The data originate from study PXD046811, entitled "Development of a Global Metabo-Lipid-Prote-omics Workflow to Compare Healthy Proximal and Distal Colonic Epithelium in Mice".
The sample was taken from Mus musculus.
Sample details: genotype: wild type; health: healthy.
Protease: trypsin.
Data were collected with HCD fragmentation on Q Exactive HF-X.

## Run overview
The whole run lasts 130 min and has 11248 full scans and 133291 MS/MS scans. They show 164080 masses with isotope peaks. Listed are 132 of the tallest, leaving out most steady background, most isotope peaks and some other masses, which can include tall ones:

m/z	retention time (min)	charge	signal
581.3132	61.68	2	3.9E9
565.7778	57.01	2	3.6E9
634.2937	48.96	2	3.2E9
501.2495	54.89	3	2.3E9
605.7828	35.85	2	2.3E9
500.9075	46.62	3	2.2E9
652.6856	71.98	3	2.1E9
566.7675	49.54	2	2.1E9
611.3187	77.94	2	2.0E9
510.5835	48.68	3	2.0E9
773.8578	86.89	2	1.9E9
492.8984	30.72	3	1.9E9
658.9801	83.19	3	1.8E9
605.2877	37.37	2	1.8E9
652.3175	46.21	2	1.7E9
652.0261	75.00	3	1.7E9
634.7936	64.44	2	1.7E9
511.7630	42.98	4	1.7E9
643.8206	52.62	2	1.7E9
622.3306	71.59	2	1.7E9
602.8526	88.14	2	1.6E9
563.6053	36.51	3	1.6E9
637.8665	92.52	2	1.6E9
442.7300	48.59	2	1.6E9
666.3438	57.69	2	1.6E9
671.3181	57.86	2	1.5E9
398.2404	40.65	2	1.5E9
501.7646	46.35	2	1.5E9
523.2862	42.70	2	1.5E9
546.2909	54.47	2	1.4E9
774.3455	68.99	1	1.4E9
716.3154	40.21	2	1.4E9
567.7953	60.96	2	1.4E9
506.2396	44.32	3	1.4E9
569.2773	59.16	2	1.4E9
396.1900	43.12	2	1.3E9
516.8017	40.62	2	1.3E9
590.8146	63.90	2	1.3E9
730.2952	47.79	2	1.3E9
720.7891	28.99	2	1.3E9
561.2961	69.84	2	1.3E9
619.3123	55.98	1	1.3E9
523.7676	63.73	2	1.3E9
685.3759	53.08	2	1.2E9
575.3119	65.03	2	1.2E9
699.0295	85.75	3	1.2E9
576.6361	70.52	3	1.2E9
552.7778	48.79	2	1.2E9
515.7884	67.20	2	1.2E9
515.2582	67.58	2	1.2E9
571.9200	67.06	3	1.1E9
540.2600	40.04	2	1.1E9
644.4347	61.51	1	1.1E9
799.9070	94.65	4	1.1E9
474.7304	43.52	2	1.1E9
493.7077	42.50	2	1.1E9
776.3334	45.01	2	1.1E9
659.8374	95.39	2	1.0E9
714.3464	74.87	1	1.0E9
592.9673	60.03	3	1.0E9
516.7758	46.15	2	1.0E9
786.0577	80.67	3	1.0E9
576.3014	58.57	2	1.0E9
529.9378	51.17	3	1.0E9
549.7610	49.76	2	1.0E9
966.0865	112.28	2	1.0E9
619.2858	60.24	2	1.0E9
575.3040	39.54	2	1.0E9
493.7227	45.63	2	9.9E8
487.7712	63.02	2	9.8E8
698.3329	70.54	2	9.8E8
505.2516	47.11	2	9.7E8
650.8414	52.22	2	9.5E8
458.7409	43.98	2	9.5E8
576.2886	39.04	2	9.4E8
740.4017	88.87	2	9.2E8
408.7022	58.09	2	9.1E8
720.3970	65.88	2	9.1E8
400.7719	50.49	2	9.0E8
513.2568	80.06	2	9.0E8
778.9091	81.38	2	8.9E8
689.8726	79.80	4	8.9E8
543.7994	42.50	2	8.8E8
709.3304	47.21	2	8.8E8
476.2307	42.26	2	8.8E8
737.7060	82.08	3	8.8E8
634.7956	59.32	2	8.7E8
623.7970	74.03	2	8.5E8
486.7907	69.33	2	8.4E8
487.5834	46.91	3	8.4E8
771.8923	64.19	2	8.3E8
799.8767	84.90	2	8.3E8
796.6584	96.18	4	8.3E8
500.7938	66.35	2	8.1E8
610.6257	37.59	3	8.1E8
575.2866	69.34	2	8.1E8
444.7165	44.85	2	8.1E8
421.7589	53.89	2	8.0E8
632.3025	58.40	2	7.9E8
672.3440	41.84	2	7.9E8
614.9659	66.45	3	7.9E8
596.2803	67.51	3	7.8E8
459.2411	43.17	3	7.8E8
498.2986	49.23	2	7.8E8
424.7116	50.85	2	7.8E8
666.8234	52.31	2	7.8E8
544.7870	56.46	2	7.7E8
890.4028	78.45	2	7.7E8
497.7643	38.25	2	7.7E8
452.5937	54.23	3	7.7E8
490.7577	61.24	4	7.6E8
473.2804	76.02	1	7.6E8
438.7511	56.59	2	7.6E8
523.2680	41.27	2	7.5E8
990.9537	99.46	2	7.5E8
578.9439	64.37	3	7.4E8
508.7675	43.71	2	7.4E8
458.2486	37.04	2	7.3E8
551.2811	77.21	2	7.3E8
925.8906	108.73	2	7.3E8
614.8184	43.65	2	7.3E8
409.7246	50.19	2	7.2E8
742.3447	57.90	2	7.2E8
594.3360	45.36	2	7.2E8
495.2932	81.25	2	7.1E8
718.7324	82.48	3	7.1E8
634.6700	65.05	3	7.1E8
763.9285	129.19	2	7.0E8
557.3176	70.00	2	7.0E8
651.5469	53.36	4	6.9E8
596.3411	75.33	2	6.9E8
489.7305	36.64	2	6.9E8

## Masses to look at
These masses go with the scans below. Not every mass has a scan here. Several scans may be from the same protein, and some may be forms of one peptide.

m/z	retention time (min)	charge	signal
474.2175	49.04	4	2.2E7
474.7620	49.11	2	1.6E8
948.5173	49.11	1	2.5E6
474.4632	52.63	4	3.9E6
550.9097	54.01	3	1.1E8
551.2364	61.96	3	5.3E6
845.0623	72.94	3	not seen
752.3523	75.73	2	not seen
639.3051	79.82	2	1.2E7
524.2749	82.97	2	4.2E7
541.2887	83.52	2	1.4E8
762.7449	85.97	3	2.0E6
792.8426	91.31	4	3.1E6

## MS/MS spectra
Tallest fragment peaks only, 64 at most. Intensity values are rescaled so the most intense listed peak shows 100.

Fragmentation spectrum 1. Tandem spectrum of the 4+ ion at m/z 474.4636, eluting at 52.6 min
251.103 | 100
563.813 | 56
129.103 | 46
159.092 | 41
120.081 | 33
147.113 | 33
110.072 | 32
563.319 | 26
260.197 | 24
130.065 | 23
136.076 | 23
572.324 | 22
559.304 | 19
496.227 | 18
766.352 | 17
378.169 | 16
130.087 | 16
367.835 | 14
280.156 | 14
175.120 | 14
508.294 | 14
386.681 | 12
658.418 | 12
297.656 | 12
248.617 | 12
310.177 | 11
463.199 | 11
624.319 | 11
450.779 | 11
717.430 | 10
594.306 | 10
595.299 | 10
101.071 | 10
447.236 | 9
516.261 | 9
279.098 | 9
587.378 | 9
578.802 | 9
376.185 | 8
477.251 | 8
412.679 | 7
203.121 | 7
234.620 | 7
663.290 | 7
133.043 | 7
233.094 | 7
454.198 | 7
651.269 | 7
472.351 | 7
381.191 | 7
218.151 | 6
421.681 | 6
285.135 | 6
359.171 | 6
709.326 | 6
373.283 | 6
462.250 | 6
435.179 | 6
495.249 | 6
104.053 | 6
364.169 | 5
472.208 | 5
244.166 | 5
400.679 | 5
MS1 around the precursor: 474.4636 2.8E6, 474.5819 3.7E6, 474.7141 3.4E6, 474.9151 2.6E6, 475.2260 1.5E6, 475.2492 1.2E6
Peaks accounted for: y1+ +K at 147.113, y2+ +Y at 310.177, y3+ +H at 447.236, y4+ +F at 594.306, y4++ at 297.656, y5+ +D at 709.326, y6+ +G at 766.352, b3+ +SRN(+0.98) at 359.171, b4+ +H at 496.227, b4++ at 248.617, b5+ +V at 595.299, b6++ +C(+57.02) at 378.169, b7++ +S at 421.681, b8++ +T at 472.208, b11++ +WGD at 651.269, y1-H2O+ at 129.103, y1-NH3+ at 130.087, b7-H2O++ at 412.679, b8-H2O++ at 463.199, imm(H) at 110.072, imm(F) at 120.081, imm(C(cam)) at 133.043, imm(Y) at 136.076, imm(W) at 159.092
Peptide: SRN(+0.98)HVC(+57.02)STWGDFHYK 0.95
Source protein: Mucin-2 (Muc2, Q80Z19)

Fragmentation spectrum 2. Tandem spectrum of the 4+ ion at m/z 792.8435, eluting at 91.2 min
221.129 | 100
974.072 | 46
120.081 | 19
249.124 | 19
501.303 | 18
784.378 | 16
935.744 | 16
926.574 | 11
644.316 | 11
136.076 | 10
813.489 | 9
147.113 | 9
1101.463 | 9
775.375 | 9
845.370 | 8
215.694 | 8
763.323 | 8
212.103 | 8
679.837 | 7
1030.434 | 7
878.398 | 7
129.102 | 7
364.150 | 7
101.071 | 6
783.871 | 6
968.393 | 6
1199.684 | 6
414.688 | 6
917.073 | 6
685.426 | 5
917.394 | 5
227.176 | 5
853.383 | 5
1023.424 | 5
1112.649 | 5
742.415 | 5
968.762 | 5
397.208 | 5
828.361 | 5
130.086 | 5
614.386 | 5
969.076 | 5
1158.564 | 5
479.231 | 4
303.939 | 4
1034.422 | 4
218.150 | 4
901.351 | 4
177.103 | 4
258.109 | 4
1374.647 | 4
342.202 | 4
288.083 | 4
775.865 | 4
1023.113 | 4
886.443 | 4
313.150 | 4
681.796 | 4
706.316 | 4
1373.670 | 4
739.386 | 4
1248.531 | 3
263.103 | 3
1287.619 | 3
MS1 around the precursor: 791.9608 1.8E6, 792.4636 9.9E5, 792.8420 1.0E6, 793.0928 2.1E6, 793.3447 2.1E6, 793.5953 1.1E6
Peaks accounted for: y1+ +K at 147.113, y3+ +SY at 397.208, y6+ +C(+57.02)RD at 828.361, y6++ at 414.688, y8+ +SD at 1030.434, y9+ +A at 1101.463, y10+ +F at 1248.531, y11++ +N at 681.796, y12++ +Y at 763.323, y17++ at 1034.422, y20+++ +YRF at 845.370, y21+++ +V at 878.398, y23+++ +GD at 935.744, y24+++ +D at 974.072, y25+++ +F at 1023.113, b2+ +TF at 249.124, b3+ +D at 364.150, y1-H2O+ at 129.102, y1-NH3+ at 130.086, a2+ at 221.129, internal FD at 263.103, internal DGD at 288.083, imm(F) at 120.081, imm(Y) at 136.076
Peptide: TFDGDVYRFPGLC(+57.02)DYNFASDC(+57.02)RDSYK 0.99
Source protein: Mucin-2 (Muc2, Q80Z19)

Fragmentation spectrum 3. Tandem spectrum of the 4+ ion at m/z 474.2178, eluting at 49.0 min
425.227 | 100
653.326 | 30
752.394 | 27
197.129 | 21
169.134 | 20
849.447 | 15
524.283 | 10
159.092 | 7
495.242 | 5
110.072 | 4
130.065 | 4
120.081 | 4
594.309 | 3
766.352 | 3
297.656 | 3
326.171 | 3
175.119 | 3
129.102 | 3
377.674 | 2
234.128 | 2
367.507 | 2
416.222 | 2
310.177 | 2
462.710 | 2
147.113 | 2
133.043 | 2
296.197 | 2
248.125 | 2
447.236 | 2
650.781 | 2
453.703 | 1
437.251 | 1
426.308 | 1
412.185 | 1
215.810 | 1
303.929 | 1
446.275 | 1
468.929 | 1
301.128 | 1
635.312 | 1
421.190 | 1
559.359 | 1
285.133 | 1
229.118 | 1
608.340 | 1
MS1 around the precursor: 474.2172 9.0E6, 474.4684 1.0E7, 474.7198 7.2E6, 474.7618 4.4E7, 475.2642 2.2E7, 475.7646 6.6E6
Compared with scan 1, this peptide measures about 0.98 Da lighter. The peaks in common include scan 1's y1+, y2+, y3+ and y6+. Shifted by that mass, divided by the ion's charge: that scan's b4+ to 495.242, b4++ to 248.125, b5+ to 594.309, b6++ to 377.674, b7++ to 421.190.
Peaks accounted for: y1+ +K at 147.113, y2+ +Y at 310.177, y3+ +H at 447.236, y6+ +GDF at 766.352, b4+ at 495.242, b4++ at 248.125, b5+ +V at 594.309, b5++ at 297.656, b6++ +C(+57.02) at 377.674, b7++ +S at 421.190, b11++ at 650.781, y1-H2O+ at 129.102, b7-H2O++ at 412.185, b8-H2O++ at 462.710, imm(H) at 110.072, imm(F) at 120.081, imm(C(cam)) at 133.043, imm(W) at 159.092
Peptide: SRNHVC(+57.02)STWGDFHYK 0.90
Source protein: Mucin-2 (Muc2, Q80Z19)
Another precursor seems to contribute: VPVESYVR/2 at m/z 474.76, with y1+ at 175.119, b2+ at 197.129, b3+ at 296.197, y3+ at 437.251, y4+ at 524.283, y5+ at 653.326, y6+ at 752.394, y7+ at 849.447

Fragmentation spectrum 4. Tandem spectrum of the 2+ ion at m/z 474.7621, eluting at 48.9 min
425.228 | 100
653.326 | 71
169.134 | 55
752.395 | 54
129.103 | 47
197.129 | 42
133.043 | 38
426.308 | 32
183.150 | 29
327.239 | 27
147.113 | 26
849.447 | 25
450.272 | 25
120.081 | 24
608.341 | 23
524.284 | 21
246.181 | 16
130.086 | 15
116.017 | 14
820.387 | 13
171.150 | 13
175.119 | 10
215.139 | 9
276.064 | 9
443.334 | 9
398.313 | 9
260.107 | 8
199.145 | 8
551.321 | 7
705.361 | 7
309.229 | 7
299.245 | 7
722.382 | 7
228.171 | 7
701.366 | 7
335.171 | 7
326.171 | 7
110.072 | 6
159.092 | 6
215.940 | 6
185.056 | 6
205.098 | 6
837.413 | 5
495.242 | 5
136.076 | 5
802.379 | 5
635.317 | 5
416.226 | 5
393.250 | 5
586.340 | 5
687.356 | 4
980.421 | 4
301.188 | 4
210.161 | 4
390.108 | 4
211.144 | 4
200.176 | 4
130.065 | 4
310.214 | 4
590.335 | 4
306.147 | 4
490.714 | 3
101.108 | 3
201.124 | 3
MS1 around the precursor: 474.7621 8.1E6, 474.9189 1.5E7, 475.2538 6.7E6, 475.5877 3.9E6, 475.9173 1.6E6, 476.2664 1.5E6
Peaks accounted for: y1+ +R at 175.119, y4+ +SYV at 524.284, y5+ +E at 653.326, y6+ +V at 752.395, y7+ +P at 849.447, y7++ at 425.228, b2+ +VP at 197.129, y5-H2O+ at 635.317, y7-H2O++ at 416.226, a2+ at 169.134, internal PVE at 326.171, imm(Y) at 136.076
Peptide: VPVESYVR 0.99
Source protein: Mucin-2 (Muc2, Q80Z19)
Another precursor seems to contribute: KVVVC(+57.02)DNGTGFVK/3 at m/z 474.92, with y1+ at 147.113, b2+ at 228.171, y2+ at 246.181, b3+ at 327.239, y3+ at 393.250, b4+ at 426.308, y4+ at 450.272, y5+ at 551.321, b5+ at 586.340, y6+ at 608.341, b6+ at 701.366, y7+ at 722.382, y8+ at 837.413

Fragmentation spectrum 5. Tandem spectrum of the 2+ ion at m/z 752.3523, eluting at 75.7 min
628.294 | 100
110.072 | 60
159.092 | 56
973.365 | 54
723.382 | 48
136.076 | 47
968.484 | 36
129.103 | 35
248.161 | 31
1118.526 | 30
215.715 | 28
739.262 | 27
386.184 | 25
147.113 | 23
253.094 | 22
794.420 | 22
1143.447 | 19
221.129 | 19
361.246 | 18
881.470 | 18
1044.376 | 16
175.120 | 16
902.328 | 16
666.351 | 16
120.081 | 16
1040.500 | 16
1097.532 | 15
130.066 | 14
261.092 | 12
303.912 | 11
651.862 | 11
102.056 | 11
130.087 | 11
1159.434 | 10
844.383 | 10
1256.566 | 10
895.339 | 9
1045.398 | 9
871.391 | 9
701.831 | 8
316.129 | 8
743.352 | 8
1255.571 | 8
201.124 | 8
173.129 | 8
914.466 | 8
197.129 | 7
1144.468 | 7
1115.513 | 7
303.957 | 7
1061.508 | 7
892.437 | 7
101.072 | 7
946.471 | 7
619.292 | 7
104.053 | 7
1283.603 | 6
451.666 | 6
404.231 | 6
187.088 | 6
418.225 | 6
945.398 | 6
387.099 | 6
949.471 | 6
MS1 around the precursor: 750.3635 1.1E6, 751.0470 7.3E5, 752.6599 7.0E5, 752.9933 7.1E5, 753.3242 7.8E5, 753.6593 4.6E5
Peaks accounted for: y1+ +K at 147.113, y2+ +T at 248.161, y3+ +L at 361.246, y7+ at 946.471, y8+ +D at 1061.508, y9+ +G at 1118.526, y10+ +H at 1255.571, y10++ at 628.294, y11++ +F at 701.831, b3+ +TFH at 386.184, b8+ at 1044.376, b9+ +V at 1143.447, y1-H2O+ at 129.103, y1-NH3+ at 130.087, y10-H2O++ at 619.292, a2+ at 221.129, parent-H2O++ at 743.352, imm(H) at 110.072, imm(F) at 120.081, imm(Y) at 136.076, y10+ isotope at 1256.566
Peptide: TFHGDC(+57.02)YYVLTK 0.99
Source protein: Mucin-2 (Muc2, Q80Z19)

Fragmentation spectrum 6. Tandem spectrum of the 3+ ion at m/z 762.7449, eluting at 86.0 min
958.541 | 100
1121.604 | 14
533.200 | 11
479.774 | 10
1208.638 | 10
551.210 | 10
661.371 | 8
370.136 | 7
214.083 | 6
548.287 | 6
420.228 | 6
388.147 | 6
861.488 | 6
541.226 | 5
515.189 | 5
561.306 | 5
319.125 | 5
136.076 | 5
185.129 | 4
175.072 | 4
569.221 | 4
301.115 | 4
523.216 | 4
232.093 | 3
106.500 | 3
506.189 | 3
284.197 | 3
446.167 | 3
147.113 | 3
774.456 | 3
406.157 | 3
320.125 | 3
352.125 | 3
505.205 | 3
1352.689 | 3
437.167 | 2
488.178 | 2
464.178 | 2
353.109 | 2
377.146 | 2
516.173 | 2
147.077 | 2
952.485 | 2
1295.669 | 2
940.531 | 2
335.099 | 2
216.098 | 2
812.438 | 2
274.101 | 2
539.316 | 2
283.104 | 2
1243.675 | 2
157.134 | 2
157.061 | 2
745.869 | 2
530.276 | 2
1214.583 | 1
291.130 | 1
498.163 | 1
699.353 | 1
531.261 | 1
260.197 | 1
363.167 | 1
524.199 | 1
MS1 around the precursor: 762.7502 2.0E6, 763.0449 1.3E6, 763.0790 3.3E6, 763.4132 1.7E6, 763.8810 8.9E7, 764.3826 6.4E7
Peaks accounted for: y1+ +K at 147.113, y11+ at 1243.675, y18++ at 952.485, b2+ +LA at 185.129, b3+ +V at 284.197, a2+ at 157.134, imm(Y) at 136.076
Peptide: LAVVNGAMVSTPHYSSGLLIEK 0.60
Source protein: Mucin-2 (Muc2, Q80Z19), if the peptide is right

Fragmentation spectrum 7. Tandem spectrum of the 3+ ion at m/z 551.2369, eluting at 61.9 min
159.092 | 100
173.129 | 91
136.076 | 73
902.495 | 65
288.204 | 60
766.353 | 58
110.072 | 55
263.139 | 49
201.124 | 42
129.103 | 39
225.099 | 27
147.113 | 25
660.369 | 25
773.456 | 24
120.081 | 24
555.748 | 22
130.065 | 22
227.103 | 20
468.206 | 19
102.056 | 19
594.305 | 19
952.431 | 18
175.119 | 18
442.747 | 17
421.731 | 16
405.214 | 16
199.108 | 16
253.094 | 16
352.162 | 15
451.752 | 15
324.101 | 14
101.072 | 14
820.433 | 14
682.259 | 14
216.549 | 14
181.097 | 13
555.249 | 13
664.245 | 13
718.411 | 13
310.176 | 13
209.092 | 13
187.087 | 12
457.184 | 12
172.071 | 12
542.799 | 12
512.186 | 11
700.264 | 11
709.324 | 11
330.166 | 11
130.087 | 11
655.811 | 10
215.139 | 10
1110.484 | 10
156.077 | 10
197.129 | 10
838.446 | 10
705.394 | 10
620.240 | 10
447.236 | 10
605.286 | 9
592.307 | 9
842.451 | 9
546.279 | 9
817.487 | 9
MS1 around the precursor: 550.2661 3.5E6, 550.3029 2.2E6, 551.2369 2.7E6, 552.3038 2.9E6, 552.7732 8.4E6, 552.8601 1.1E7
Against scan 1, the neutral mass is about 243.14 Da lighter. Recurring here: that scan's y1+, y2+, y3+, y4+, y5+ and y6+. Shifted by that mass: scan 1's b4+ to 253.094 (b2+ here), b5+ to 352.162 (b3+ here).
Peaks accounted for: y1+ +K at 147.113, y2+ +Y at 310.176, y3+ +H at 447.236, y4+ +F at 594.305, y5+ +D at 709.324, y6+ +G at 766.353, y7+ +W at 952.431, b2+ +N(+0.98)H at 253.094, b3+ +V at 352.162, y1-H2O+ at 129.103, y1-NH3+ at 130.087, y7-NH3++ at 468.206, b6-H2O+ at 682.259, a2+ at 225.099, internal GDFH at 457.184, imm(H) at 110.072, imm(F) at 120.081, imm(Y) at 136.076, imm(W) at 159.092
Peptide: N(+0.98)HVC(+57.02)STWGDFHYK 0.98
Source protein: Mucin-2 (Muc2, Q80Z19)

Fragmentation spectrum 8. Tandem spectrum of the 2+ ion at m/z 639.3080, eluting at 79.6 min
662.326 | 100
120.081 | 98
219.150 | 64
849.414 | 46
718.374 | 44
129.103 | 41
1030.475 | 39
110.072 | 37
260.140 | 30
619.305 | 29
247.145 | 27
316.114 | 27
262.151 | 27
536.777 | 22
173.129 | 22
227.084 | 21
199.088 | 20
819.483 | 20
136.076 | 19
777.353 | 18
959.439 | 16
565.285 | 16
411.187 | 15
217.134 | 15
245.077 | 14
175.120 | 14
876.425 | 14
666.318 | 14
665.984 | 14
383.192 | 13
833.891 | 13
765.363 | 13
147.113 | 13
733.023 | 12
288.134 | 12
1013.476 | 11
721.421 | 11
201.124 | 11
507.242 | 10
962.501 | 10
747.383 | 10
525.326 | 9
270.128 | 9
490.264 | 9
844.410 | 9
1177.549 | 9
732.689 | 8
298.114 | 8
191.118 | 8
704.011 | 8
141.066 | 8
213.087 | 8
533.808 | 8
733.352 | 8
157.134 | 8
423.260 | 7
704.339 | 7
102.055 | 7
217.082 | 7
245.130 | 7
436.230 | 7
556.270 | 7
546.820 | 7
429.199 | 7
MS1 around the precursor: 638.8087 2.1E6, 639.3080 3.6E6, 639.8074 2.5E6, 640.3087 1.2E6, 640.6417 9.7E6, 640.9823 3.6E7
Peaks accounted for: y1+ +R at 175.120, y2+ +S at 262.151, y4+ +LD at 490.264, y5+ +E at 619.305, y6+ +V at 718.374, y7+ +M at 849.414, y8+ +L at 962.501, b2+ +ED at 245.077, b3+ +A at 316.114, b4+ +L at 429.199, b4-H2O+ at 411.187, a1+ at 102.055, a2+ at 217.082
Peptide: EDALMVELDSR 0.99
Source protein: Mucin-2 (Muc2, Q80Z19)

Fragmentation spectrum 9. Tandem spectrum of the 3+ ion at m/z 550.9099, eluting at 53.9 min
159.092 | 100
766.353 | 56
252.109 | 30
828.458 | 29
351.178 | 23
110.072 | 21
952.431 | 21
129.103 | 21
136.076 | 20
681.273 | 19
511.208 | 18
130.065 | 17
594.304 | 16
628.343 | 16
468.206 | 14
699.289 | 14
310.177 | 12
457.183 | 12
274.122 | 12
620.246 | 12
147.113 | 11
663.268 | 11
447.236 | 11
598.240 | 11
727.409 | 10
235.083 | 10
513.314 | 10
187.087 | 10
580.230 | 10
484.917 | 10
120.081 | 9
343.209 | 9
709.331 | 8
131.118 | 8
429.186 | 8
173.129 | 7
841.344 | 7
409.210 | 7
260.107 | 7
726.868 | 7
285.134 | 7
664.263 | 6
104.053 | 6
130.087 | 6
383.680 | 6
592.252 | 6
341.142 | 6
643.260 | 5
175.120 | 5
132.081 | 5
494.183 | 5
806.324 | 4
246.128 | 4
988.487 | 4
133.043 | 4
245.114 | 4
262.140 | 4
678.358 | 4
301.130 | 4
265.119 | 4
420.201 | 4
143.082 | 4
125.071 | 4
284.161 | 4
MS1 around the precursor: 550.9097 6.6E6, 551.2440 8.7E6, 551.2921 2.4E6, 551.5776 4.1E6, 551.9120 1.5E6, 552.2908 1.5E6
Against scan 7, the neutral mass is about 0.98 Da lighter. The peaks in common include scan 7's y1+, y2+, y3+, y4+, y5+, y6+ and y7+. Shifted by that mass: scan 7's b2+ to 252.109, b3+ to 351.178.
Peaks accounted for: y1+ +K at 147.113, y2+ +Y at 310.177, y3+ +H at 447.236, y4+ +F at 594.304, y5+ +D at 709.331, y6+ +G at 766.353, y6++ at 383.680, y7+ +W at 952.431, b2+ +NH at 252.109, b3+ +V at 351.178, b4+ +C(+57.02) at 511.208, b5+ +S at 598.240, b6+ +T at 699.289, y1-H2O+ at 129.103, y1-NH3+ at 130.087, y7-NH3++ at 468.206, b2-NH3+ at 235.083, b4-NH3+ at 494.183, b5-H2O+ at 580.230, b6-H2O+ at 681.273, b6-H2O++ at 341.142, internal VC(+57.02) at 260.107, internal FH at 285.134, internal HY at 301.130, internal GDFH at 457.183, imm(H) at 110.072, imm(F) at 120.081, imm(C(cam)) at 133.043, imm(Y) at 136.076, imm(W) at 159.092
Peptide: NHVC(+57.02)STWGDFHYK 0.99
Source protein: Mucin-2 (Muc2, Q80Z19)
Another precursor seems to contribute: IC(+57.02)TVDGIPAR/2 at m/z 551.29, with y1+ at 175.120, b2+ at 274.122, y3+ at 343.209, y5+ at 513.314, y6+ at 628.343, y7+ at 727.409, y8+ at 828.458, y9+ at 988.487

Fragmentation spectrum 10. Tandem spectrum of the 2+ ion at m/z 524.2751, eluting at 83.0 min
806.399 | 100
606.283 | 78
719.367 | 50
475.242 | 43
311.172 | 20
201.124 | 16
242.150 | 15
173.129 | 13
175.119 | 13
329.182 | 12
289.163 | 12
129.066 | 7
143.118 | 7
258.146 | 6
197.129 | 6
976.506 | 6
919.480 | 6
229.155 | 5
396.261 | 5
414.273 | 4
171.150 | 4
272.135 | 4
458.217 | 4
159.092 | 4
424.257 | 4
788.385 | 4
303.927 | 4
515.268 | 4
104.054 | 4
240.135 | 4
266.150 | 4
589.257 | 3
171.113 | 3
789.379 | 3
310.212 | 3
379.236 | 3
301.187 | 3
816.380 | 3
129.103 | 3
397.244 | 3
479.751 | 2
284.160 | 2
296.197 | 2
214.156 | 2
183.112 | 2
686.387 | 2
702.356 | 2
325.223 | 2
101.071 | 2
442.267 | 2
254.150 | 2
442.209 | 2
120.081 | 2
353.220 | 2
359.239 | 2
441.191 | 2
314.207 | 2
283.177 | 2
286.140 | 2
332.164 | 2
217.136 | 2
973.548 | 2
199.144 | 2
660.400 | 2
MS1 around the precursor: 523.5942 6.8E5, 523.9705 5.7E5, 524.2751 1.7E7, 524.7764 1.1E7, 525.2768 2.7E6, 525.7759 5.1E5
Peaks accounted for: y1+ +R at 175.119, y2+ +N at 289.163, y3+ +W at 475.242, y4+ +M at 606.283, y5+ +L at 719.367, y6+ +S at 806.399, y7+ +L at 919.480, y8+ +G at 976.506, b2+ +AG at 129.066, b3+ +L at 242.150, b4+ +S at 329.182, b5+ +L at 442.267, y2-NH3+ at 272.135, y3-NH3+ at 458.217, y4-NH3+ at 589.257, y6-H2O+ at 788.385, y6-NH3+ at 789.379, y8-H2O++ at 479.751, b4-H2O+ at 311.172, b5-H2O+ at 424.257, a2+ at 101.071, a3+ at 214.156, a4+ at 301.187, a5+ at 414.273, parent-H2O++ at 515.268, internal GL-CO at 143.118, internal GL at 171.113, internal LS-CO at 173.129, internal LS-H2O at 183.112, internal LS at 201.124, internal GLS-H2O at 240.135, internal GLS at 258.146, internal LSL-H2O at 296.197, internal LSL at 314.207, internal SLM at 332.164, imm(M) at 104.054, imm(W) at 159.092
Peptide: AGLSLMWNR 0.99
Source protein: Mucin-2 (Muc2, Q80Z19)

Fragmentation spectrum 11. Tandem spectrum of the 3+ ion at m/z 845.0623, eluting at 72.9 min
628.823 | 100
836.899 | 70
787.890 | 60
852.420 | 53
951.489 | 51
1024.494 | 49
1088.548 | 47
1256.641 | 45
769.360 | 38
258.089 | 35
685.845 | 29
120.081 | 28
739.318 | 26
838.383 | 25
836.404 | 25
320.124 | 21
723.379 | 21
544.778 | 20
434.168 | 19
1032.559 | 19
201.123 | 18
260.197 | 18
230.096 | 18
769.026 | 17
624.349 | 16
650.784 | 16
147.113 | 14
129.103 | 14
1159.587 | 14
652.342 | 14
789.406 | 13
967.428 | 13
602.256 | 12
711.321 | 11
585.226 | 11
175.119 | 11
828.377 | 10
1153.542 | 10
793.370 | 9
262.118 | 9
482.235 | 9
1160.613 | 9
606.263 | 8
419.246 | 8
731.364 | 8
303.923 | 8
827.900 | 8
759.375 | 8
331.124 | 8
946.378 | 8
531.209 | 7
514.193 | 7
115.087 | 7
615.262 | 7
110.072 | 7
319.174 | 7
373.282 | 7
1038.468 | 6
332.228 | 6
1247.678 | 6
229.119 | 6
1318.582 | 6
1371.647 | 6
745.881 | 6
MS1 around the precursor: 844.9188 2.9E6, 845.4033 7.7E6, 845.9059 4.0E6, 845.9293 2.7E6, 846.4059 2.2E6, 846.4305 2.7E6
Peaks accounted for: y1+ +K at 147.113, y3+ +GK at 332.228, y19++ at 1024.494, y21+++ +PC(+57.02) at 769.026, b2+ +DL at 229.119, y1-H2O+ at 129.103, y16-NH3++ at 852.420, a2+ at 201.123, imm(H) at 110.072, imm(F) at 120.081, y21+++ isotope at 769.360
Peptide: DLPC(+57.02)PETC(+57.02)ALEGGSHITTFDGKK 0.60
Source protein: Mucin-2 (Muc2, Q80Z19), if the peptide is right
Another precursor seems to contribute: DGFNPAHVEAGLYGSR/2 at m/z 845.40, with y1+ at 175.119, y3+ at 319.174, b3+ at 320.124, b4+ at 434.168, y4+ at 482.235, b6+ at 602.256, y6+ at 652.342, y7+ at 723.379, b7+ at 739.318, b8+ at 838.383, y9+ at 951.489, b9+ at 967.428, b10+ at 1038.468, y10+ at 1088.548, y11+ at 1159.587, y12+ at 1256.641

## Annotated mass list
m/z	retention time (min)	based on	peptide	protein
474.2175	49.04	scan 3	SRNHVC(+57.02)STWGDFHYK	Muc2
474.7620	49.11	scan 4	VPVESYVR	Muc2
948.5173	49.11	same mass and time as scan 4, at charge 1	VPVESYVR	Muc2
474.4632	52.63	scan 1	SRN(+0.98)HVC(+57.02)STWGDFHYK	Muc2
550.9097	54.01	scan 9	NHVC(+57.02)STWGDFHYK	Muc2
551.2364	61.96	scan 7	N(+0.98)HVC(+57.02)STWGDFHYK	Muc2
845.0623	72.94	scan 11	DLPC(+57.02)PETC(+57.02)ALEGGSHITTFDGKK (uncertain)	Muc2, if the peptide is right
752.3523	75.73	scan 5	TFHGDC(+57.02)YYVLTK	Muc2
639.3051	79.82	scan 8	EDALMVELDSR	Muc2
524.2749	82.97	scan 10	AGLSLMWNR	Muc2
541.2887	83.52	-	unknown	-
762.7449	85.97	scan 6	LAVVNGAMVSTPHYSSGLLIEK (uncertain)	Muc2, if the peptide is right
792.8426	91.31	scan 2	TFDGDVYRFPGLC(+57.02)DYNFASDC(+57.02)RDSYK	Muc2

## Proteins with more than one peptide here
- Scans 1, 2, 3, 4, 5, 7, 8, 9 and 10: 7 peptides of Mucin-2 (Muc2, Q80Z19). These scans cover residues 29-69, 138-157, 239-246 and 406-417 of its 4576 residues. Scans 6 and 11 may belong here too.